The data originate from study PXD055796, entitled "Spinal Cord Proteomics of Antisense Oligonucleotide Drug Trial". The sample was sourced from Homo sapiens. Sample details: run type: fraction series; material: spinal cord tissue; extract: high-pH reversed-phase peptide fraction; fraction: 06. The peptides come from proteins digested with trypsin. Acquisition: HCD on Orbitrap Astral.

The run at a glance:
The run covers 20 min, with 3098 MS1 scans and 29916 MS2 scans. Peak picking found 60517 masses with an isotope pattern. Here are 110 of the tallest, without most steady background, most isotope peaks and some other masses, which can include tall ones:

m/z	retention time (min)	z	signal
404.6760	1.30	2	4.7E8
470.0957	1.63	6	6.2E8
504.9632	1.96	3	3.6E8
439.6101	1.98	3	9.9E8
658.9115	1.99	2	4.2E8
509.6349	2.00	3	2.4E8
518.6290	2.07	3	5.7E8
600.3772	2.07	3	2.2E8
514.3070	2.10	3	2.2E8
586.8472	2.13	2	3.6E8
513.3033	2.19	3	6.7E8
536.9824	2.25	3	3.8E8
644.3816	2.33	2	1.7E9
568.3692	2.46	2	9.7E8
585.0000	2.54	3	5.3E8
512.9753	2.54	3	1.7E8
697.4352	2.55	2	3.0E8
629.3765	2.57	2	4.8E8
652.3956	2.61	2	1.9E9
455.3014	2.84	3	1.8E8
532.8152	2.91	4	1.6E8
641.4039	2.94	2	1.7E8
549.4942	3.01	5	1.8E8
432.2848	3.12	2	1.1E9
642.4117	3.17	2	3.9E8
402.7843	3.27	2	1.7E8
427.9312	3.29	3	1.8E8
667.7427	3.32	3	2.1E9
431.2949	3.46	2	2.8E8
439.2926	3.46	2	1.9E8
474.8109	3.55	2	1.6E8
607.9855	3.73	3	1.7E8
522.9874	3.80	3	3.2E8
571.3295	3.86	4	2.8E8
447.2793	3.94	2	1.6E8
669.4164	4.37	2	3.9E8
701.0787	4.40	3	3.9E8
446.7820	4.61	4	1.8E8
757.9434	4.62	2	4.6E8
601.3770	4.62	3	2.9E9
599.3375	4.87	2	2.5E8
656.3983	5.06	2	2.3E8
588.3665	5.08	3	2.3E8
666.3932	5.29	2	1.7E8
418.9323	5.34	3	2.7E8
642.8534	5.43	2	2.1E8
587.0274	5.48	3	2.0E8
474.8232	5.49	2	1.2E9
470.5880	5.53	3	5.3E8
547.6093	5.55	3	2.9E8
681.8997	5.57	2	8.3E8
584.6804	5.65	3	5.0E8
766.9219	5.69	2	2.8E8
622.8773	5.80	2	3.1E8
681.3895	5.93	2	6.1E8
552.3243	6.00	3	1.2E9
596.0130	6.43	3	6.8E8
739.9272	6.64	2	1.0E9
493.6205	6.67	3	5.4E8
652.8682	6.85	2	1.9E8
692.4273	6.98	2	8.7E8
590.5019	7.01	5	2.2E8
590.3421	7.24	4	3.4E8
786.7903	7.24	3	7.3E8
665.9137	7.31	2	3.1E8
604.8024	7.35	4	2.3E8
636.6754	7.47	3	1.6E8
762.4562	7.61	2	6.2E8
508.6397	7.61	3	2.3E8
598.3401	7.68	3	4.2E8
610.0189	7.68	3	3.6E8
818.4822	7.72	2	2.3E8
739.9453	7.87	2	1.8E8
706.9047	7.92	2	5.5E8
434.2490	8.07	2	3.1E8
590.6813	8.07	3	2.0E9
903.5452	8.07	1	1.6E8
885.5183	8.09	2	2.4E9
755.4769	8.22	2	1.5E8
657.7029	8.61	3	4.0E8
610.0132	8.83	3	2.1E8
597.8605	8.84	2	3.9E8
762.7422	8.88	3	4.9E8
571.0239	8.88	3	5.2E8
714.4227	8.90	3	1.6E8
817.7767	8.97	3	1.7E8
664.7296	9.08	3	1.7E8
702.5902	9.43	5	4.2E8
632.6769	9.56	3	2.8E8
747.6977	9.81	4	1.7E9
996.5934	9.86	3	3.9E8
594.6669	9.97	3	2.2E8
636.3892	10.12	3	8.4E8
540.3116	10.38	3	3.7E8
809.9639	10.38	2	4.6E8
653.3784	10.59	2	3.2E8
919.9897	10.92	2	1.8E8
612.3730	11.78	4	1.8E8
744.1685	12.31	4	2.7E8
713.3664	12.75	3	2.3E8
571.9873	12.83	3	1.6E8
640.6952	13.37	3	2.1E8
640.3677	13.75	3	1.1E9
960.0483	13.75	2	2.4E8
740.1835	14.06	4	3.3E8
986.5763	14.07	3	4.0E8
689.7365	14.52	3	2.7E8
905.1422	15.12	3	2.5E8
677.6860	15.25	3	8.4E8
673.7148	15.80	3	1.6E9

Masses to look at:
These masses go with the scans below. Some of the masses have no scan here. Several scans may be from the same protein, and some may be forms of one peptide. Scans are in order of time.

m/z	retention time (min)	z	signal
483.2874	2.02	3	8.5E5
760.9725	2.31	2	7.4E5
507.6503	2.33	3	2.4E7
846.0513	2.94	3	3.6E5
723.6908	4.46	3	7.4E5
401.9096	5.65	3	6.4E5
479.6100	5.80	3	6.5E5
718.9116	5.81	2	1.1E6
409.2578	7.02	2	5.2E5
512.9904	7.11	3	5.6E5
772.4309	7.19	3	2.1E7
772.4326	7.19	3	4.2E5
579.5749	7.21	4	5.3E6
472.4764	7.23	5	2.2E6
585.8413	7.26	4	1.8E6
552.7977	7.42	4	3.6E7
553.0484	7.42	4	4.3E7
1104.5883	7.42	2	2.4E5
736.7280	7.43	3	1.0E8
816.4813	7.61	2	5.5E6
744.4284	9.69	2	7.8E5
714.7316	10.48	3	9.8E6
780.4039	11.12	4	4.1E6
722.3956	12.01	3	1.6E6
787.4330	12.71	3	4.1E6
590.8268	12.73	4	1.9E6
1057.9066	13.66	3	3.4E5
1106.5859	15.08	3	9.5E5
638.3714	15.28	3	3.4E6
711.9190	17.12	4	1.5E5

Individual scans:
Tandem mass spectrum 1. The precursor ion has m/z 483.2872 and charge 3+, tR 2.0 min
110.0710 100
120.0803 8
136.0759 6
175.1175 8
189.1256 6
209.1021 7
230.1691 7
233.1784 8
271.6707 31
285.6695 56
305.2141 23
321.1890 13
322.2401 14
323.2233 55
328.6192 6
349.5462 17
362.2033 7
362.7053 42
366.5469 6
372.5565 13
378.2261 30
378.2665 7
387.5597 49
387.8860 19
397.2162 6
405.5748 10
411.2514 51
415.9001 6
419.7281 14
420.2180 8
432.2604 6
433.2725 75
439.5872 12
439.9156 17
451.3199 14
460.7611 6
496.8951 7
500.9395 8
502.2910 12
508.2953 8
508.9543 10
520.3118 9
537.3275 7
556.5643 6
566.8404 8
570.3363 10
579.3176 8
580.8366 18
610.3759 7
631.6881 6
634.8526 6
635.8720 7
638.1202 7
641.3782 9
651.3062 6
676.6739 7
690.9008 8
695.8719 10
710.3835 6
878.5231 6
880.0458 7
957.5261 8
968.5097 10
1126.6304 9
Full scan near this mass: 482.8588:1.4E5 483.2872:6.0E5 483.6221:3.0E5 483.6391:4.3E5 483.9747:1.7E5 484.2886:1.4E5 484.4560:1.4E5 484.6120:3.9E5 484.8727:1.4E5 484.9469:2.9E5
Ions assigned: nothing assigned
Proposed sequence: no reliable match

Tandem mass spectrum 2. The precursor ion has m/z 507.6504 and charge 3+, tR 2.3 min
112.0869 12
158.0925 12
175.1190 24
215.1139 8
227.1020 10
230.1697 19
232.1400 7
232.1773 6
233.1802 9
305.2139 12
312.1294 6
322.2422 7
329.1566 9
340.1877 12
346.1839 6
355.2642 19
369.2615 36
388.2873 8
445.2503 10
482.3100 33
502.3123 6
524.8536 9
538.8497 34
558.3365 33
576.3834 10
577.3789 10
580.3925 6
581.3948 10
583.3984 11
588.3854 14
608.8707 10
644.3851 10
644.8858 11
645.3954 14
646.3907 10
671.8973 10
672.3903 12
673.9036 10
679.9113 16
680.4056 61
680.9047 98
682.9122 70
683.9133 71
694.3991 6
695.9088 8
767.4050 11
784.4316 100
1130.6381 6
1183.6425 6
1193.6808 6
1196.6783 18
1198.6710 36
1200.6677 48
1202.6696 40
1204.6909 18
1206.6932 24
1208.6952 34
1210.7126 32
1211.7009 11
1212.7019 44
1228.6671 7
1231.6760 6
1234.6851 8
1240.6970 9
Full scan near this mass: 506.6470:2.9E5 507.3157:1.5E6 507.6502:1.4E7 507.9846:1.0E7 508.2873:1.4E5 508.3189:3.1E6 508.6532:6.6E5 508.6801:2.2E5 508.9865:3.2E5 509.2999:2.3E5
Ions assigned:
  784.4316 y7
  369.2615 b1++
  538.8497 b4++
  558.3365 y5
  482.3100 b3++
  175.1190 y1
  588.3854 b5++
  340.1877 PEL internal
  158.0925 y1-NH3
  305.2139 cleaved tag
  112.0869 immonium R-NH3
  767.4050 y7-NH3
  445.2503 y4
  329.1566 y3-NH3
  215.1139 y2-NH3
  232.1400 y2
  346.1839 y3
Proposed sequence: (+304.21)-K(+304.21)PELVNGR
Reliability: near certain
From: C4b-binding protein alpha chain (C4BPA, P04003)

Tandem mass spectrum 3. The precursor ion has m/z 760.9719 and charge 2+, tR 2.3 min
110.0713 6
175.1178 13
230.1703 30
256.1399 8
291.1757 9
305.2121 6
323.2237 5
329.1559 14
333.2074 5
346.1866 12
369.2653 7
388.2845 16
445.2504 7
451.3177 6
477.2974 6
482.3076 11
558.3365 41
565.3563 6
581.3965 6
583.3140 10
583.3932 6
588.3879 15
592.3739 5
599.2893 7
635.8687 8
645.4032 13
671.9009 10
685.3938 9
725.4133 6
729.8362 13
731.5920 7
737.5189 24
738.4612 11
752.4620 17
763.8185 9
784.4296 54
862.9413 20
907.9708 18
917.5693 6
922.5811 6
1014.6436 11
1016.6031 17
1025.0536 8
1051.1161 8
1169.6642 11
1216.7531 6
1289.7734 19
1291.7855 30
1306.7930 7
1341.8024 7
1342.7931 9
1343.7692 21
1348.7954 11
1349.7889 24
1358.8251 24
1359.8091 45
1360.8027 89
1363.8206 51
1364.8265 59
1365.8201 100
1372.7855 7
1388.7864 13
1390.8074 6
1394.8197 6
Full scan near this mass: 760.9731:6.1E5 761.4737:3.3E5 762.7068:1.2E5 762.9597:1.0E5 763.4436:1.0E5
Same neutral mass as scan 2, in a different charge state and at about the same time. Shared peaks include that scan's b5++, y1, y3, y4, y5 and y7.
Ions assigned:
  784.4296 y7
  558.3365 y5
  737.5189 b1
  752.4620 precursor-NH3++
  588.3879 b5++
  329.1559 y3-NH3
  175.1178 y1
  645.4032 b6++
  346.1866 y3
  445.2504 y4
  305.2121 cleaved tag
Proposed sequence: (+304.21)-K(+304.21)PELVNGR
Reliability: near certain
From: C4b-binding protein alpha chain (C4BPA, P04003)

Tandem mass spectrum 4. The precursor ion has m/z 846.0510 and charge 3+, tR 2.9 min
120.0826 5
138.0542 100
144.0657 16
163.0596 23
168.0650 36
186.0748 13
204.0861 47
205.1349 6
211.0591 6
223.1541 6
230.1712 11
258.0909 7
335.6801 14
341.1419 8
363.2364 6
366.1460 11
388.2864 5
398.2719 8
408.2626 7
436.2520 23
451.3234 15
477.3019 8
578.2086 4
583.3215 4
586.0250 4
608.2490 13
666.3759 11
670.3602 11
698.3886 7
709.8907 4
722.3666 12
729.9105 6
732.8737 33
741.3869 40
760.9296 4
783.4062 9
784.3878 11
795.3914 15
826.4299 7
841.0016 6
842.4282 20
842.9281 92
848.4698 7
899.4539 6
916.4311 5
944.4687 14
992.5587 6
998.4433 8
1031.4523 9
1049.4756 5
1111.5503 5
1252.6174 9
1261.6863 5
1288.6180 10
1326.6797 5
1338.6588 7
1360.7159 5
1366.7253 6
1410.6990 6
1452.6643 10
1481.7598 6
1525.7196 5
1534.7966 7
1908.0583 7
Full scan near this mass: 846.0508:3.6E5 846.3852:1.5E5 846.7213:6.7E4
Ions assigned:
  138.0542 HexNAc fragment oxonium
  842.9281 Y1++
  204.0861 HexNAc oxonium
  741.3869 Y0++
  168.0650 HexNAc-2H2O oxonium
  436.2520 b1
  144.0657 HexNAc fragment oxonium
  795.3914 y4-NH3
  451.3234 y1
  944.4687 Y2++
  186.0748 HexNAc-H2O oxonium
  784.3878 b4
  670.3602 b3
  366.1460 HexHexNAc oxonium
  1031.4523 b6
  698.3886 y3
  408.2626 a1
  1481.7598 Y0
  899.4539 y5
  120.0826 immonium F
  583.3215 b2
Proposed sequence: (+304.21)-MFSN(+1054.37)C(+57.02)SK(+304.21)
Reliability: very likely
From: Disintegrin and metalloproteinase domain-containing protein 17 (ADAM17, P78536)

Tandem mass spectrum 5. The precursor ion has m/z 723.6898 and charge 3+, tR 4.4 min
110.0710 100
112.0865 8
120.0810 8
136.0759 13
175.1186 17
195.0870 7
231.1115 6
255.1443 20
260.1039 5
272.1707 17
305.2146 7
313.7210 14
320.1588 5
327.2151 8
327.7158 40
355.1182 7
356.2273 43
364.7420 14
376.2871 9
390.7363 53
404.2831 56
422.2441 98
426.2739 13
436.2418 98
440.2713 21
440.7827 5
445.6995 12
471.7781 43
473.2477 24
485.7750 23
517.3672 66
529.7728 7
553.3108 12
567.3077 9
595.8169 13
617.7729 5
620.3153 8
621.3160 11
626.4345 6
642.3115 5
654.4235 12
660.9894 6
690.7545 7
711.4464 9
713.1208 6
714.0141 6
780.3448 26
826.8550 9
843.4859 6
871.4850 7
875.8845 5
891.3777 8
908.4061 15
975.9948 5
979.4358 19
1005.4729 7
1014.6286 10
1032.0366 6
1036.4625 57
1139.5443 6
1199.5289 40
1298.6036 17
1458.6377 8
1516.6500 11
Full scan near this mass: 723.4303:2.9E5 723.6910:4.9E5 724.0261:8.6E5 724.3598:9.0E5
Ions assigned:
  110.0710 immonium H
  436.2418 b5++
  517.3672 b2
  1036.4625 y9
  404.2831 b1
  356.2273 b4++
  1199.5289 y10
  327.7158 b3++
  780.3448 y6
  473.2477 y4
  485.7750 b6++
  255.1443 y2-NH3
  979.4358 y8
  272.1707 y2
  175.1186 y1
  1298.6036 y11
  908.4061 y7
  595.8169 b8++
  136.0759 immonium Y
  445.6995 y7-H2O++
  654.4235 b3
  711.4464 b4
  826.8550 y14++
  376.2871 a1
  567.3077 b7++
  891.3777 y7-NH3
  1458.6377 y12
  620.3153 y5
  112.0865 immonium R-NH3
  120.0810 immonium F
  305.2146 cleaved tag
  355.1182 HGC(+57.02) internal
  195.0870 HG internal
  871.4850 b5
  843.4859 a5
  626.4345 a3
  320.1588 VYG internal
  260.1039 C(+57.02)V internal
Proposed sequence: (+304.21)-VLHGC(+57.02)VYGAQC(+57.02)FSNPR
Reliability: near certain
From: Ral GTPase-activating protein subunit alpha-1 (RALGAPA1, Q6GYQ0)

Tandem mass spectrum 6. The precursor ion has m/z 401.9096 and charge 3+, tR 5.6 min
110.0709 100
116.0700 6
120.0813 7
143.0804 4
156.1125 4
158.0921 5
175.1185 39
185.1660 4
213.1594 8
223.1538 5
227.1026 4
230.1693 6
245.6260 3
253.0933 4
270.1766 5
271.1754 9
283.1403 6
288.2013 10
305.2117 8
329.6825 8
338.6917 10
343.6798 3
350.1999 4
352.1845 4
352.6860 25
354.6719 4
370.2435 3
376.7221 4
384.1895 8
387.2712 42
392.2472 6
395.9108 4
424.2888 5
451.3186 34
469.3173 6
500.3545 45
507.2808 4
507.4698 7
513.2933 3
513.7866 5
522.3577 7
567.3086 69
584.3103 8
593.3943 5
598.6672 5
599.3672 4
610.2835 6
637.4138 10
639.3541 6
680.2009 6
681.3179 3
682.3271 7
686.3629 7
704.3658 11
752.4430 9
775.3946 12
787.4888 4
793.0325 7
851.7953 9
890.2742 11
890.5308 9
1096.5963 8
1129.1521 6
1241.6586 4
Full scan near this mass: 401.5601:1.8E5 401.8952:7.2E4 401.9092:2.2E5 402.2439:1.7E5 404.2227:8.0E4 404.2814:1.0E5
Ions assigned:
  110.0709 immonium H
  567.3086 b2
  500.3545 y4
  387.2712 y3
  175.1185 y1
  352.6860 b3++
  704.3658 b3
  637.4138 y5
  288.2013 y2
  271.1754 y2-NH3
  752.4430 y6
  305.2117 cleaved tag
  213.1594 LV internal
  686.3629 b3-H2O
  120.0813 immonium F
  158.0921 y1-NH3
  424.2888 a1
  395.9108 precursor-H2O+++
  376.7221 y6++
  253.0933 DH internal
  185.1660 LV-CO internal
  370.2435 y3-NH3
  343.6798 b3-H2O++
Proposed sequence: (+304.21)-FDHLVLR
Reliability: near certain
From: Whirlin (WHRN, Q9P202)

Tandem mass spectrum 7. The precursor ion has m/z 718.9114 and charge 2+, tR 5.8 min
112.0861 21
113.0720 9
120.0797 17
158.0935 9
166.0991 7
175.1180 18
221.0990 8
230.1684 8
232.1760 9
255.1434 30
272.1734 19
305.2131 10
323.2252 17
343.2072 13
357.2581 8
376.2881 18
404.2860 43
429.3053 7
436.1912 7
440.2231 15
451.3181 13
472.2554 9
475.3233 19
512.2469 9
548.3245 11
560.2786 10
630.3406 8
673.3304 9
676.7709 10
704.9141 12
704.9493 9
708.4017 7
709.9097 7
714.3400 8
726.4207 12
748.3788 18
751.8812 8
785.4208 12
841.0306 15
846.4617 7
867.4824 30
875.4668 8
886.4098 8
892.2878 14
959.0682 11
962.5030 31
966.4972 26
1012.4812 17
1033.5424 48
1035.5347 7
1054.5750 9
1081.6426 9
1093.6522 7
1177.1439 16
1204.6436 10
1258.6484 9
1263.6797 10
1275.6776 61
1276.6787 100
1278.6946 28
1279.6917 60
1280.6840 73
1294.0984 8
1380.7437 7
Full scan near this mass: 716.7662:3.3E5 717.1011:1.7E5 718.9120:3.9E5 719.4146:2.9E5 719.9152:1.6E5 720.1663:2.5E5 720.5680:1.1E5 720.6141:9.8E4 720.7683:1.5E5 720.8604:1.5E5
Ions assigned:
  1033.5424 y10
  404.2860 b1
  962.5030 y9
  255.1434 y2-NH3
  867.4824 b6
  112.0861 immonium R-NH3
  272.1734 y2
  475.3233 b2
  376.2881 a1
  175.1180 y1
  120.0797 immonium F
  440.2231 y4-NH3
  343.2072 y3
  305.2131 cleaved tag
  158.0935 y1-NH3
  875.4668 y8
  709.9097 precursor-H2O++
Proposed sequence: (+304.21)-VASSAFLNAPR
Reliability: near certain
From: Ral GTPase-activating protein subunit alpha-1 (RALGAPA1, Q6GYQ0)

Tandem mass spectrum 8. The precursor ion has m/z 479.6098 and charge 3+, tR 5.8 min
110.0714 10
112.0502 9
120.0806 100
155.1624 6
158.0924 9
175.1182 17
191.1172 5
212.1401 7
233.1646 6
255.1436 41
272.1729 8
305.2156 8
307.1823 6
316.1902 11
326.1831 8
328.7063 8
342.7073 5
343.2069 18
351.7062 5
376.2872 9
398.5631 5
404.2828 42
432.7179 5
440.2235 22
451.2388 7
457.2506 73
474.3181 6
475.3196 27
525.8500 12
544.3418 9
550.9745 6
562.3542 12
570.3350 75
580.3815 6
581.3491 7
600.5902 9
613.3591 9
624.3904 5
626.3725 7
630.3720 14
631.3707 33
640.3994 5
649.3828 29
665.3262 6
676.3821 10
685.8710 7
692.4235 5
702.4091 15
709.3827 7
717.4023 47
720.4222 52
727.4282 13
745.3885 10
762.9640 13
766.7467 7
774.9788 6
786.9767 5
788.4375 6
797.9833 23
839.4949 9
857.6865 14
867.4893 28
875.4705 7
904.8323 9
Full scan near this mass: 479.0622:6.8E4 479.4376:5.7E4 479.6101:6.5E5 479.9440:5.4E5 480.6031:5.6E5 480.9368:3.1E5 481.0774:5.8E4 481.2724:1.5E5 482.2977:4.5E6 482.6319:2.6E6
The same neutral mass as scan 7, at another charge and at about the same time. Shared peaks include that scan's b1, b2, b6, y1, y2, y3 and y8.
Ions assigned:
  120.0806 immonium F
  570.3350 y5
  457.2506 y4
  720.4222 b5
  717.4023 y6
  404.2828 b1
  255.1436 y2-NH3
  631.3707 b4-H2O
  649.3828 b4
  867.4893 b6
  475.3196 b2
  440.2235 y4-NH3
  343.2069 y3
  175.1182 y1
  702.4091 b5-H2O
  562.3542 b3
  839.4949 a6
  376.2872 a1
  158.0924 y1-NH3
  544.3418 b3-H2O
  272.1729 y2
  326.1831 y3-NH3
  305.2156 cleaved tag
  875.4705 y8
  788.4375 y7
  692.4235 a5
Proposed sequence: (+304.21)-VASSAFLNAPR
Reliability: near certain
From: Ral GTPase-activating protein subunit alpha-1 (RALGAPA1, Q6GYQ0)

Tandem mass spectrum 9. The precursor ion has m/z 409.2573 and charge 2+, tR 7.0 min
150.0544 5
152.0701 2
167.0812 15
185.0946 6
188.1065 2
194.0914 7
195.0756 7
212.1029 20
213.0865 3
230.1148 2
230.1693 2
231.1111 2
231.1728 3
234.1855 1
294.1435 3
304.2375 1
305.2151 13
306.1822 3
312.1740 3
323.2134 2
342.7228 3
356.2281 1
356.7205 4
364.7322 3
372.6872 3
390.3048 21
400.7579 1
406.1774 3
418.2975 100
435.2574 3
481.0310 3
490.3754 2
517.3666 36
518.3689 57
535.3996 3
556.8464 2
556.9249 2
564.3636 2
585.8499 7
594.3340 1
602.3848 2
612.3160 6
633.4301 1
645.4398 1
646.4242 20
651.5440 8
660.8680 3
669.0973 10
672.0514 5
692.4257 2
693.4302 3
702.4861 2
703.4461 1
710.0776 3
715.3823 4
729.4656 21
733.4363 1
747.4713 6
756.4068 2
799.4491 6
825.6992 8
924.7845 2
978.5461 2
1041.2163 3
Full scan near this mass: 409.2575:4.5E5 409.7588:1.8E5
Ions assigned: nothing assigned
Proposed sequence: no reliable match

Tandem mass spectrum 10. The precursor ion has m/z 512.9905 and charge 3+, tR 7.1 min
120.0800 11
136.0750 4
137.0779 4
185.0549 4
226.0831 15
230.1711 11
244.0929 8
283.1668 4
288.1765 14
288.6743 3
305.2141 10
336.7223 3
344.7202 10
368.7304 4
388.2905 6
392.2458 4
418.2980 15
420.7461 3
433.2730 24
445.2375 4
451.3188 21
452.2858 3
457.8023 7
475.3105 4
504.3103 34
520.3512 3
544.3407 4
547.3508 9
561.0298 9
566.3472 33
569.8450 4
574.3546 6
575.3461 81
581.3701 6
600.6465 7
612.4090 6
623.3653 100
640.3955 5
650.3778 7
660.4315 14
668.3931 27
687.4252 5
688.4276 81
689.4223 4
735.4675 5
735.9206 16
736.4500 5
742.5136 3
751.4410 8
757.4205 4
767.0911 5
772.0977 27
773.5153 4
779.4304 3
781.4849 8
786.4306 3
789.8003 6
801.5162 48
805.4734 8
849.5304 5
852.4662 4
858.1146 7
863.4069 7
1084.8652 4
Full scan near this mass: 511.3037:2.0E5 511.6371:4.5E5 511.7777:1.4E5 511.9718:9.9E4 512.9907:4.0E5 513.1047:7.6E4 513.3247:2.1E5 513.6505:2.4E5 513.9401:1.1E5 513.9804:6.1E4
Ions assigned:
  623.3653 y3
  688.4276 b4
  575.3461 b3
  801.5162 b5
  504.3103 b2
  566.3472 y2
  433.2730 b1
  451.3188 y1
  660.4315 a4
  305.2141 cleaved tag
  547.3508 a3
  849.5304 y5
  736.4500 y4
  544.3407 y8-NH3++
  368.7304 y4++
  773.5153 a5
Proposed sequence: (+304.21)-QAAILIGDK(+304.21)
Reliability: near certain
From: Heat shock-related 70 kDa protein 2 (HSPA2, P54652)

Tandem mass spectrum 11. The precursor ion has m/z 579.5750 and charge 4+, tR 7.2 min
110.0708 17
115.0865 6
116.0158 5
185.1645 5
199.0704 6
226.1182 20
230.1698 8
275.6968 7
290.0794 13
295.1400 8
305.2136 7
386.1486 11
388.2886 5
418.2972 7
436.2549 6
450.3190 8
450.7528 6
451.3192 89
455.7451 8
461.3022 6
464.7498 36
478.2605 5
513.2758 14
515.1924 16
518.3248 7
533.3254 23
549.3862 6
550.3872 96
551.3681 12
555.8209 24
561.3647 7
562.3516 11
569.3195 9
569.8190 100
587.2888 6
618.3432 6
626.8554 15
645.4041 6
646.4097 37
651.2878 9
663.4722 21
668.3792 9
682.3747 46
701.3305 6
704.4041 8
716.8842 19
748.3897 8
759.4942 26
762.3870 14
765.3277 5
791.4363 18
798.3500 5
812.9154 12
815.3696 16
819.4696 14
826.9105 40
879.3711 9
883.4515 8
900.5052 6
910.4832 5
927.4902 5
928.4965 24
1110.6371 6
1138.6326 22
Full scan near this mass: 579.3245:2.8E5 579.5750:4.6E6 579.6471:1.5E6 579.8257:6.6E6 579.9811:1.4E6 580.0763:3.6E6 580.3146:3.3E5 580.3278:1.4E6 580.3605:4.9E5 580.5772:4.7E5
Ions assigned:
  569.8190 b8++
  550.3872 y2
  451.3192 y1
  682.3747 b10++
  826.9105 b12++
  464.7498 b6++
  928.4965 b6
  1138.6326 b8
  663.4722 y3
  226.1182 PQ internal
  791.4363 b5
  110.0708 immonium H
  515.1924 PQC(+57.02)E internal
  762.3870 b11++
  513.2758 b7++
  290.0794 C(+57.02)E internal
  386.1486 PQC(+57.02) internal
  883.4515 b13++
  704.4041 b4
  455.7451 b6-H2O++
  305.2136 cleaved tag
  275.6968 y2++
  518.3248 b3
  1110.6371 a8
  461.3022 b2
  436.2549 PLPQ internal
  618.3432 b9++
  900.5052 a6
  910.4832 b6-H2O
Proposed sequence: (+304.21)-GVGWSHPLPQC(+57.02)EIVK(+304.21)
Reliability: near certain
From: C4b-binding protein alpha chain (C4BPA, P04003)

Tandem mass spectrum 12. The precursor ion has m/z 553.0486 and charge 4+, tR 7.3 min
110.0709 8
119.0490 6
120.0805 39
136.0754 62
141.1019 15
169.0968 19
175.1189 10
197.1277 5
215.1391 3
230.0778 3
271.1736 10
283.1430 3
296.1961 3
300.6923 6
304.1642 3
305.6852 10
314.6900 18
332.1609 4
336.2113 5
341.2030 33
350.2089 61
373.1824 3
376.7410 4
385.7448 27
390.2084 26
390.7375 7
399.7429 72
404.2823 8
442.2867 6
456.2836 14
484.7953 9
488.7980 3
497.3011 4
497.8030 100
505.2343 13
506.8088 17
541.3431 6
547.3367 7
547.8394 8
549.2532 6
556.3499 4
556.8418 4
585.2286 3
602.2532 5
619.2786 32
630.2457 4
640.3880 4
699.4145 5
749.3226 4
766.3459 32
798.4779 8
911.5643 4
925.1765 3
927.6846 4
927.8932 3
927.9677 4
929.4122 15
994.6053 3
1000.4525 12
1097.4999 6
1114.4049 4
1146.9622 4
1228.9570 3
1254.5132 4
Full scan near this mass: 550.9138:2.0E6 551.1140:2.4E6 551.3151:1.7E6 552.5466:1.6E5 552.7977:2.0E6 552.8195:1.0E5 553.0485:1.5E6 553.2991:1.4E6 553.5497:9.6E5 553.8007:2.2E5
Ions assigned:
  497.8030 b7-H2O++
  399.7429 b5++
  136.0754 immonium Y
  350.2089 b4++
  120.0805 immonium F
  341.2030 b4-H2O++
  766.3459 y6
  619.2786 y5
  390.2084 y3
  169.0968 PA internal
  314.6900 b3++
  506.8088 b7++
  929.4122 y7
  141.1019 PA-CO internal
  456.2836 b6++
  505.2343 y4
  1000.4525 y8
  305.6852 b3-H2O++
  175.1189 y1
  271.1736 b2++
  404.2823 b1
  547.8394 b8-H2O++ isotope
  798.4779 b5
  110.0709 immonium H
  547.3367 b8-H2O++
  390.7375 b5-H2O++
  549.2532 y9++
  1097.4999 y9
  541.3431 b2
  699.4145 b4
  602.2532 y5-NH3
  197.1277 VP internal
  911.5643 b6
  749.3226 y6-NH3
  332.1609 PAY internal
  640.3880 b10++
  994.6053 b7-H2O
  373.1824 y3-NH3
  230.0778 ND internal
  215.1391 IT internal
Proposed sequence: (+304.21)-VHSAVITVPAYFNDSQR selected as M+1
Reliability: near certain
From: Heat shock-related 70 kDa protein 2 (HSPA2, P54652)

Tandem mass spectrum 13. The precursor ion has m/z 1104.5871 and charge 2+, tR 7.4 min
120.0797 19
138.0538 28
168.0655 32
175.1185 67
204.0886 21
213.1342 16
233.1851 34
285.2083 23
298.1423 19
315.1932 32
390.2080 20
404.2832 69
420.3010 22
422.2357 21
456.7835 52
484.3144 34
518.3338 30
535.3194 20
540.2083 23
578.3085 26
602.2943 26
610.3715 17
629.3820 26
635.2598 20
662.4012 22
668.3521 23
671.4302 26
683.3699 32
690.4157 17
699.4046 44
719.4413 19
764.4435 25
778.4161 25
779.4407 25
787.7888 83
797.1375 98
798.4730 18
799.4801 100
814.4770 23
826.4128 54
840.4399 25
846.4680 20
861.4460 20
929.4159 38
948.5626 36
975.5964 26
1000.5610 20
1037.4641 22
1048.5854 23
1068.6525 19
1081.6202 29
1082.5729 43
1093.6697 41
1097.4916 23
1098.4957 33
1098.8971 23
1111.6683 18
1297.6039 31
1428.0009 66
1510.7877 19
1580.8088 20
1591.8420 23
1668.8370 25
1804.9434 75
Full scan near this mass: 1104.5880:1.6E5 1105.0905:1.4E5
Ions assigned:
  404.2832 b1
  175.1185 y1
  699.4046 b4
  1093.6697 b8-H2O
  929.4159 y7
  1297.6039 y11
  1097.4916 y9
  540.2083 YFND internal
  390.2080 y3
  1580.8088 y14
  120.0797 immonium F
  1111.6683 b8
  798.4730 b5
  610.3715 b3-H2O
Proposed sequence: (+304.21)-VHSAVITVPAYFNDSQR
Reliability: near certain
From: Heat shock-related 70 kDa protein 2 (HSPA2, P54652)

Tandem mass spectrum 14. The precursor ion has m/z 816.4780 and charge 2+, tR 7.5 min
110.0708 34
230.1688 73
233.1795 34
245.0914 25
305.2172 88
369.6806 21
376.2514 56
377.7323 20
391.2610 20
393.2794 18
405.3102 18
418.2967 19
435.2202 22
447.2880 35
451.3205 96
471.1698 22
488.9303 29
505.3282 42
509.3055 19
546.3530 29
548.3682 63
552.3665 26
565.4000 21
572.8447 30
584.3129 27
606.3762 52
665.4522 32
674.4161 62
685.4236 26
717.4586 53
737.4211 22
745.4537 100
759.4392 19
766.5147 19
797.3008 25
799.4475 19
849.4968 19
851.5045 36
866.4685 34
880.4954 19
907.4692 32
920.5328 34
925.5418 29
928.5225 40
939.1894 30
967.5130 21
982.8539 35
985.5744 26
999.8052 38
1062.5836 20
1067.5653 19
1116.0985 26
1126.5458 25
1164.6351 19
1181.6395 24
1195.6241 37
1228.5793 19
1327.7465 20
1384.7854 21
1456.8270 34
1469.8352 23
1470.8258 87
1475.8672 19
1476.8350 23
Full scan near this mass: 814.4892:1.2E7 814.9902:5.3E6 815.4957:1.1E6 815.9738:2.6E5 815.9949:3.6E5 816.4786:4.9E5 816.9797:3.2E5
Ions assigned:
  451.3205 y1
  305.2172 cleaved tag
  606.3762 b3
  505.3282 b2
  866.4685 b5
  665.4522 y3
  552.3665 y2
  1181.6395 b8
  737.4211 b4
  967.5130 b6
  1062.5836 b7-H2O
Proposed sequence: (+304.21)-SLTMETLTK(+304.21)
Reliability: near certain
From: Ral GTPase-activating protein subunit alpha-1 (RALGAPA1, Q6GYQ0)

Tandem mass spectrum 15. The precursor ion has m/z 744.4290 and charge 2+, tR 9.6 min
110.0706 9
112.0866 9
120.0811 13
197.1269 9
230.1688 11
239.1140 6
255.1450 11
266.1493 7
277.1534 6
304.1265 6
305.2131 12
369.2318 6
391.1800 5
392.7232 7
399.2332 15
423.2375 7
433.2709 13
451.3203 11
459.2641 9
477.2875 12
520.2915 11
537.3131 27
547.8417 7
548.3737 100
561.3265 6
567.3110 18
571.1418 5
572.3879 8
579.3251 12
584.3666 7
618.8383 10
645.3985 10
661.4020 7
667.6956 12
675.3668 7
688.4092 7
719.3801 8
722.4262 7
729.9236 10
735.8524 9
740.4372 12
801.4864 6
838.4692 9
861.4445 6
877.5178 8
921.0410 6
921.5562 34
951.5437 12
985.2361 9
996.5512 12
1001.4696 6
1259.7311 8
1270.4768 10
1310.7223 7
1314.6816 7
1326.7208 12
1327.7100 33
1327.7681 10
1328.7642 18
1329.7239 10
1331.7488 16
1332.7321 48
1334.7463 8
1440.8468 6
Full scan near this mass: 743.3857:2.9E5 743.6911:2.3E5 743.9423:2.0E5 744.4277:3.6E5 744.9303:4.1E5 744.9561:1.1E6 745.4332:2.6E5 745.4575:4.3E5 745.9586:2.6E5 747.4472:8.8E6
Ions assigned:
  921.5562 y9
  537.3131 y5
  567.3110 b2
  120.0811 immonium F
  951.5437 b6
  305.2131 cleaved tag
  520.2915 y5-NH3
  255.1450 y2-NH3
  112.0866 immonium R-NH3
  838.4692 b5
  423.2375 y4-NH3
Proposed sequence: (+304.21)-FDLTGIPPAPR
Reliability: toss-up
From: Heat shock-related 70 kDa protein 2 (HSPA2, P54652) (or a close relative), if the peptide is right

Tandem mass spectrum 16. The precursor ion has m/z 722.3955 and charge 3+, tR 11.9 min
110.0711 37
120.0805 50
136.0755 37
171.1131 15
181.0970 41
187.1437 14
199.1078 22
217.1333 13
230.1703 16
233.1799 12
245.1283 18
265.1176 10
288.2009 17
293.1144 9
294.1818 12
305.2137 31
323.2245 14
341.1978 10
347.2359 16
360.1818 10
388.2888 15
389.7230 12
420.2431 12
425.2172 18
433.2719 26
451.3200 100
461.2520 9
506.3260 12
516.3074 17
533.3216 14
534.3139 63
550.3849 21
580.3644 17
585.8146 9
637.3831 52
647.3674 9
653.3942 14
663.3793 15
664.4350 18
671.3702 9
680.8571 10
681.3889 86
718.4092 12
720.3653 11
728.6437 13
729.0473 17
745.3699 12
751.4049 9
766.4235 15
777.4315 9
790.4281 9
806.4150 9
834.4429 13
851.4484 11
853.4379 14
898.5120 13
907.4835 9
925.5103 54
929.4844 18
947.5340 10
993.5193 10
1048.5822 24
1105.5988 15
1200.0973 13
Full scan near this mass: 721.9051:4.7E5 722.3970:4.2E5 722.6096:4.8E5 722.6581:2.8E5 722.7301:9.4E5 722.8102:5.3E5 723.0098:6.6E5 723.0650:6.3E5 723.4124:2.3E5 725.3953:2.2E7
Ions assigned:
  451.3200 y1
  681.3889 b3
  534.3139 b2
  925.5103 b5
  637.3831 y3
  120.0805 immonium F
  181.0970 PT-H2O internal
  136.0755 immonium Y
  305.2137 cleaved tag
  433.2719 b1
  199.1078 PT internal
  245.1283 FP internal
  929.4844 y5
  516.3074 b2-H2O
  580.3644 y2
  663.3793 b3-H2O
  766.4235 y4
  171.1131 PT-CO internal
  1105.5988 b7-H2O
  653.3942 a3
  217.1333 FP-CO internal
  506.3260 a2
  265.1176 YE-CO internal
  293.1144 YE internal
Proposed sequence: (+304.21)-QTFPFPTIYEGEK(+304.21)
Reliability: near certain
From: Small membrane A-kinase anchor protein (C2orf88, Q9BSF0)

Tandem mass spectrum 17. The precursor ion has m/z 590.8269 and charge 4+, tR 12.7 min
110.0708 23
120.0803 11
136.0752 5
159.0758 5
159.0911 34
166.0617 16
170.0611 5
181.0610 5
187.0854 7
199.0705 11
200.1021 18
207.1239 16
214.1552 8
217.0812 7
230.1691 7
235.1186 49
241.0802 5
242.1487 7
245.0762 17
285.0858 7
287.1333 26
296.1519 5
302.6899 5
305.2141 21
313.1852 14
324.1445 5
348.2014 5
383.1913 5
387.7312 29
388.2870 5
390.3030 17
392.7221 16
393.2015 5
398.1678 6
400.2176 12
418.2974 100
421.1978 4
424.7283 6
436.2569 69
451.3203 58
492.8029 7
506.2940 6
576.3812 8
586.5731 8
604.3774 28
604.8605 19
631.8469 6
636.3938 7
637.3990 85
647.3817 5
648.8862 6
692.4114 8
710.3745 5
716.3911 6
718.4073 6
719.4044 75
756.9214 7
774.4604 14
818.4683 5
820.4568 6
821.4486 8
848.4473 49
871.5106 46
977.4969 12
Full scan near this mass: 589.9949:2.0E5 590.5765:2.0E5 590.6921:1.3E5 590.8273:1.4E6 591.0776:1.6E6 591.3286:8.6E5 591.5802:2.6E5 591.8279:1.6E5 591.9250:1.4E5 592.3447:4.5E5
Ions assigned:
  418.2974 b1
  637.3990 y2
  719.4044 b3
  436.2569 y4++
  451.3203 y1
  235.1186 PH internal
  848.4473 b4
  871.5106 y4
  159.0911 immonium W
  387.7312 y3++
  604.3774 b2
  287.1333 SAQ internal
  110.0708 immonium H
  305.2141 cleaved tag
  604.8605 y7-NH3++
  200.1021 AQ internal
  245.0762 DE internal
  390.3030 a1
  207.1239 PH-CO internal
  313.1852 AQL internal
  774.4604 y3
  977.4969 b5
  400.2176 SAQL internal
  199.0705 ES-H2O internal
  821.4486 y11++
  586.5731 precursor-NH3++++
  214.1552 QL-CO internal
  576.3812 a2
  692.4114 y9++
  217.0812 ES internal
  492.8029 y5++
  756.9214 y10++
  242.1487 QL internal
  648.8862 y8++
  820.4568 a4
  296.1519 HW-CO internal
  159.0758 SA internal
  348.2014 LPH internal
  324.1445 HW internal
  421.1978 PHW internal
Proposed sequence: (+304.21)-LWDEESAQLLPHWK(+304.21)
Reliability: near certain
From: Protein phosphatase Slingshot homolog 3 (SSH3, Q8TE77)

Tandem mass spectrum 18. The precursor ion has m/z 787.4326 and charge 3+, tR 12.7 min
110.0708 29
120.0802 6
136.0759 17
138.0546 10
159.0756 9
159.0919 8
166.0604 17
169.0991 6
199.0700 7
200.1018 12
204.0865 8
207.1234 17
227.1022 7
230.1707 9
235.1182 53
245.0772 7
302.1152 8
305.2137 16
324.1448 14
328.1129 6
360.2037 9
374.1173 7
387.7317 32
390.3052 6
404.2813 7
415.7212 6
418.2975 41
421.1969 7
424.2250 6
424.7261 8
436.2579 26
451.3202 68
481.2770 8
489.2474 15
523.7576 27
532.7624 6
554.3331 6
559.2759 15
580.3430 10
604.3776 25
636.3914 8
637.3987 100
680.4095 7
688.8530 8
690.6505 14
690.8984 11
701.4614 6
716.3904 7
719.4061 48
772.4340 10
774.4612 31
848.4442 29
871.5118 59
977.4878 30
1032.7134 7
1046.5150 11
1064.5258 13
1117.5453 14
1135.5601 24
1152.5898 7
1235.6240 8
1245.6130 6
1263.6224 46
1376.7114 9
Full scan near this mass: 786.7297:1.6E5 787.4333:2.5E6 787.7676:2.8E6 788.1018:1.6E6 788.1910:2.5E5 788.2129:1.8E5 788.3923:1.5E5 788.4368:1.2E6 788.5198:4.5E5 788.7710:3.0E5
The same neutral mass as scan 17, at another charge and at about the same time. Recurring here: scan 17's b4, b5, y1, y2, y3, y3++, y4 and y4++.
Ions assigned:
  637.3987 y2
  451.3202 y1
  871.5118 y4
  235.1182 PH internal
  719.4061 b3
  1263.6224 b8
  418.2975 b1
  387.7317 y3++
  774.4612 y3
  977.4878 b5
  110.0708 immonium H
  848.4442 b4
  436.2579 y4++
  604.3776 b2
  1135.5601 b7
  207.1234 PH-CO internal
  305.2137 cleaved tag
  1117.5453 b7-H2O
  324.1448 HW internal
  1064.5258 b6
  200.1018 AQ internal
  1046.5150 b6-H2O
  1376.7114 b9
  159.0756 SA internal
  1235.6240 a8
  302.1152 WD internal
  159.0919 immonium W
  245.0772 DE internal
  374.1173 DEE internal
  421.1969 PHW internal
  390.3052 a1
  1245.6130 b8-H2O
Proposed sequence: (+304.21)-LWDEESAQLLPHWK(+304.21)
Reliability: near certain
From: Protein phosphatase Slingshot homolog 3 (SSH3, Q8TE77)

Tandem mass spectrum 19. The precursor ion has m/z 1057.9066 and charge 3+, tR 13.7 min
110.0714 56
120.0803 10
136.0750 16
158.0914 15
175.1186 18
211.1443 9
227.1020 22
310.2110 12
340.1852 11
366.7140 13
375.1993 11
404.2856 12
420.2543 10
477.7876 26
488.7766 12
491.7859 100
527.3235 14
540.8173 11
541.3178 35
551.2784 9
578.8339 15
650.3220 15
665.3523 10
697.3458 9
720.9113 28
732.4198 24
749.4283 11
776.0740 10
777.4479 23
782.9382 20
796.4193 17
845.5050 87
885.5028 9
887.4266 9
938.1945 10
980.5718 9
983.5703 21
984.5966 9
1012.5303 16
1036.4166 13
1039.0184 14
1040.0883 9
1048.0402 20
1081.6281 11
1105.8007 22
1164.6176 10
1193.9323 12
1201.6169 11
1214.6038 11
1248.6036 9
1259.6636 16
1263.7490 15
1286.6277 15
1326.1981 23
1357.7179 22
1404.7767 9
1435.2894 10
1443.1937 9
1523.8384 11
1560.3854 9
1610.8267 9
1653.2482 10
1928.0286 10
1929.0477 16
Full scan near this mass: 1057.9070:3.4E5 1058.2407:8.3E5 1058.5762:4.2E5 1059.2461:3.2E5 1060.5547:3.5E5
Ions assigned:
  491.7859 b6++
  845.5050 b5
  110.0714 immonium H
  541.3178 b7++
  720.9113 b10++
  732.4198 b4
  777.4479 b11++
  1357.7179 y12
  175.1186 y1
  1929.0477 y17 isotope
  136.0750 immonium Y
  158.0914 y1-NH3
  310.2110 PVL internal
  375.1993 y3
  1081.6281 b7
  1201.6169 y10
  1928.0286 y17
  120.0803 immonium F
Proposed sequence: (+304.21)-EGQLLHVYPVLFNVGINEQQTLAER
Reliability: very likely
From: Inositol polyphosphate 4-phosphatase type II (INPP4B, O15327)

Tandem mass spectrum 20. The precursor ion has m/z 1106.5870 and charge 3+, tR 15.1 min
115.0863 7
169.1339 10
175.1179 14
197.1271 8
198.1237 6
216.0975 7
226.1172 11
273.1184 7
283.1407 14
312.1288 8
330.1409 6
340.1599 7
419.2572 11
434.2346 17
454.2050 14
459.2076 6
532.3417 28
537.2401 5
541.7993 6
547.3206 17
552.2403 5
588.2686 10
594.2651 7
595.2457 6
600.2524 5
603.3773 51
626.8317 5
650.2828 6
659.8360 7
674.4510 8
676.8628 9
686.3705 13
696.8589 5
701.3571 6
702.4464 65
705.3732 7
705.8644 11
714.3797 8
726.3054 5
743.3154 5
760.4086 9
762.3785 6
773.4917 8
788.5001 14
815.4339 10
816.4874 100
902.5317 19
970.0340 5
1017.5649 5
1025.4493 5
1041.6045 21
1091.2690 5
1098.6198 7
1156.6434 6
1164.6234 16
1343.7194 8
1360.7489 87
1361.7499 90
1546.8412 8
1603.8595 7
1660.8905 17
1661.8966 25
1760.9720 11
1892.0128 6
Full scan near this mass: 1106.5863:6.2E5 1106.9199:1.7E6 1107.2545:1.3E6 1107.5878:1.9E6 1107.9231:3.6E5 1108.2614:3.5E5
Ions assigned:
  816.4874 b5
  1361.7499 y12 isotope
  1360.7489 y12
  702.4464 b4
  603.3773 b3
  532.3417 b2
  1661.8966 y16 isotope
  1041.6045 b7
  902.5317 y8
  1660.8905 y16
  434.2346 y4
  547.3206 y5
  1164.6234 y10
  454.2050 PQGGN internal
  283.1407 PQG internal
  788.5001 a5
  175.1179 y1
  226.1172 PQ internal
  419.2572 b1
  588.2686 PVFDE internal
  169.1339 VP-CO internal
  674.4510 a4
  197.1271 VP internal
  1546.8412 y14
  1343.7194 y12-NH3
  773.4917 y7
  216.0975 NT internal
  1098.6198 b8
  273.1184 GNT internal
  1603.8595 y15
  340.1599 NPQ internal
  198.1237 PQ-CO internal
  330.1409 GGNT internal
  1017.5649 y9
Proposed sequence: (+304.21)-NLAVNPQGGNTGMVGGSVPVFDEIILSTAR
Reliability: near certain
From: D-2-hydroxyglutarate dehydrogenase, mitochondrial (D2HGDH, Q8N465)

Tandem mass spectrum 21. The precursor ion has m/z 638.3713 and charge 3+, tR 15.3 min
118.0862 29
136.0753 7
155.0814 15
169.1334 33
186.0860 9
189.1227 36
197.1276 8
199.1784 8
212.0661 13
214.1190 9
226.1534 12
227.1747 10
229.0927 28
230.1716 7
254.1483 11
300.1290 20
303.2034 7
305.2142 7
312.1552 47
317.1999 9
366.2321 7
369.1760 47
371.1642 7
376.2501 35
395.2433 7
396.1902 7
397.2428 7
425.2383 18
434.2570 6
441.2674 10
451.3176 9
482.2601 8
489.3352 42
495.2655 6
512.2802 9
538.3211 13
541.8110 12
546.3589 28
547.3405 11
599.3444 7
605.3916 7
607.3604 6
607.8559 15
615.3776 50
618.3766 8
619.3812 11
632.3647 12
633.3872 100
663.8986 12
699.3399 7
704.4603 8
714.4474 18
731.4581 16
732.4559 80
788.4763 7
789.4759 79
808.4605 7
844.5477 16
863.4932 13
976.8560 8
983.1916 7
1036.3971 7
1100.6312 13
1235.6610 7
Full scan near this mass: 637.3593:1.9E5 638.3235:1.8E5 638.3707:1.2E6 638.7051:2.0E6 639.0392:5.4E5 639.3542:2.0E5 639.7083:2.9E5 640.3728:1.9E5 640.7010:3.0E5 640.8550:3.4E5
Ions assigned:
  633.3872 b4
  732.4559 b5
  789.4759 b6
  615.3776 b4-H2O
  312.1552 PVD internal
  369.1760 GPVD internal
  489.3352 b2
  189.1227 y2
  376.2501 b1
  169.1334 PV-CO internal
  118.0862 y1
  229.0927 NN internal
  546.3589 b3
  300.1290 NNA internal
  425.2383 PVDL internal
  714.4474 b5-H2O
  155.0814 GP internal
  1100.6312 b9
  538.3211 PVDLL internal
  632.3647 precursor-H2O+++
  254.1483 VGP internal
  441.2674 VDLL internal
  227.1747 LL internal
  186.0860 NA internal
  214.1190 VN internal
  197.1276 PV internal
  704.4603 a5
  199.1784 LL-CO internal
  605.3916 a4
  371.1642 NNAA internal
  305.2142 cleaved tag
Proposed sequence: (+304.21)-ALGSVGPVDLLVNNAAV
Reliability: near certain
From: L-xylulose reductase (DCXR, Q7Z4W1)

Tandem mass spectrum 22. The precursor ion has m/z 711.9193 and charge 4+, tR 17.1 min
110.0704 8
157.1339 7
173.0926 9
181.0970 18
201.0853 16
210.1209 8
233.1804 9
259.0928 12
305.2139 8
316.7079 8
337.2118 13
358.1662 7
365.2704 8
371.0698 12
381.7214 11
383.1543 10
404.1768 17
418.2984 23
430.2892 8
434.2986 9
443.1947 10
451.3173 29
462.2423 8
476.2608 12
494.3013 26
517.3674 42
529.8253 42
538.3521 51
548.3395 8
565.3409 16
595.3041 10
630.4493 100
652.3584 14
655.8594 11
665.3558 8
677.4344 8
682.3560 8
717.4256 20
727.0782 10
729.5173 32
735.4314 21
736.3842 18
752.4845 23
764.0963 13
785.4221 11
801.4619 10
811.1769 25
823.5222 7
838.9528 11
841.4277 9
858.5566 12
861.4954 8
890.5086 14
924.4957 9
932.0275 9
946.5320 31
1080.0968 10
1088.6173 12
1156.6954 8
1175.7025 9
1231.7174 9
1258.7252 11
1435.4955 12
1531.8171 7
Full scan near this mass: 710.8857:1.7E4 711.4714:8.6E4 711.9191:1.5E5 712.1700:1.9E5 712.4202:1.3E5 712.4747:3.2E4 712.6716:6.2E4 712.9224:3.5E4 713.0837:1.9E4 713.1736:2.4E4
Ions assigned:
  630.4493 b3
  538.3521 y2
  517.3674 b2
  729.5173 b4
  451.3173 y1
  418.2984 b1
  752.4845 y4
  735.4314 y11-H2O++
  1088.6173 b18-H2O++
  858.5566 b5
  1258.7252 b9
  434.2986 y1-NH3
  305.2139 cleaved tag
  110.0704 immonium H
  1156.6954 y8-H2O
  823.5222 y5
Proposed sequence: (+304.21)-IVIVEEAAEVLEAHTIATLSK(+304.21)
Reliability: near certain
From: NFX1-type zinc finger-containing protein 1 (ZNFX1, Q9P2E3)

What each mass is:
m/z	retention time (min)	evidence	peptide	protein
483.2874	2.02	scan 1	not assigned	-
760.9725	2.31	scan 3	(+304.21)-K(+304.21)PELVNGR	C4BPA
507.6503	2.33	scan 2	(+304.21)-K(+304.21)PELVNGR	C4BPA
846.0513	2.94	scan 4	(+304.21)-MFSN(+1054.37)C(+57.02)SK(+304.21)	ADAM17
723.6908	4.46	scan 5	(+304.21)-VLHGC(+57.02)VYGAQC(+57.02)FSNPR	RALGAPA1
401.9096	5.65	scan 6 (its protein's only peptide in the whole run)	(+304.21)-FDHLVLR	WHRN (rests on one peptide)
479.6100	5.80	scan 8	(+304.21)-VASSAFLNAPR	RALGAPA1
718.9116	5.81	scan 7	(+304.21)-VASSAFLNAPR	RALGAPA1
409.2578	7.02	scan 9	not assigned	-
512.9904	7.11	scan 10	(+304.21)-QAAILIGDK(+304.21)	HSPA2
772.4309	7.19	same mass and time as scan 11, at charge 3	(+304.21)-GVGWSHPLPQC(+57.02)EIVK(+304.21)	C4BPA
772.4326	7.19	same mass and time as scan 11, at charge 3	(+304.21)-GVGWSHPLPQC(+57.02)EIVK(+304.21)	C4BPA
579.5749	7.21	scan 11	(+304.21)-GVGWSHPLPQC(+57.02)EIVK(+304.21)	C4BPA
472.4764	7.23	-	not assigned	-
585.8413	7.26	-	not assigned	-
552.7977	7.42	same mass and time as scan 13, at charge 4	(+304.21)-VHSAVITVPAYFNDSQR	HSPA2
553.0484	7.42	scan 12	(+304.21)-VHSAVITVPAYFNDSQR selected as M+1	HSPA2
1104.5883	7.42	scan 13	(+304.21)-VHSAVITVPAYFNDSQR	HSPA2
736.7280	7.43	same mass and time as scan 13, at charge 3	(+304.21)-VHSAVITVPAYFNDSQR	HSPA2
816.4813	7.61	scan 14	(+304.21)-SLTMETLTK(+304.21)	RALGAPA1
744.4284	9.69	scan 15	(+304.21)-FDLTGIPPAPR (uncertain)	HSPA2 (or a close relative), if the peptide is right
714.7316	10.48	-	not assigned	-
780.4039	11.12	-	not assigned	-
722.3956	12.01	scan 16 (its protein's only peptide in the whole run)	(+304.21)-QTFPFPTIYEGEK(+304.21)	C2orf88 (rests on one peptide)
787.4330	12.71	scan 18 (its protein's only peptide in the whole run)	(+304.21)-LWDEESAQLLPHWK(+304.21)	SSH3 (rests on one peptide)
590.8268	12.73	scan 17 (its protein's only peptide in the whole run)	(+304.21)-LWDEESAQLLPHWK(+304.21)	SSH3 (rests on one peptide)
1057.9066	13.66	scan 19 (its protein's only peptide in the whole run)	(+304.21)-EGQLLHVYPVLFNVGINEQQTLAER	INPP4B (rests on one peptide)
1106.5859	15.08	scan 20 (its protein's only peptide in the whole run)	(+304.21)-NLAVNPQGGNTGMVGGSVPVFDEIILSTAR	D2HGDH (rests on one peptide)
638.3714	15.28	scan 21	(+304.21)-ALGSVGPVDLLVNNAAV	DCXR
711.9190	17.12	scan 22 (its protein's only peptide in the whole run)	(+304.21)-IVIVEEAAEVLEAHTIATLSK(+304.21)	ZNFX1 (rests on one peptide)

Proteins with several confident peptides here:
- Scans 2, 3 and 11: 2 peptides of C4b-binding protein alpha chain (C4BPA, P04003). These scans cover residues 160-174 and 486-493 of its 597 residues.
- Scans 5, 7, 8 and 14: 3 peptides of Ral GTPase-activating protein subunit alpha-1 (RALGAPA1, Q6GYQ0). These scans cover residues 663-671, 1221-1231 and 1432-1447 of its 2036 residues.
- Scans 10, 12 and 13: 2 peptides of Heat shock-related 70 kDa protein 2 (HSPA2, P54652). These scans cover residues 140-156 and 379-387 of its 639 residues. Scan 15 may belong here too.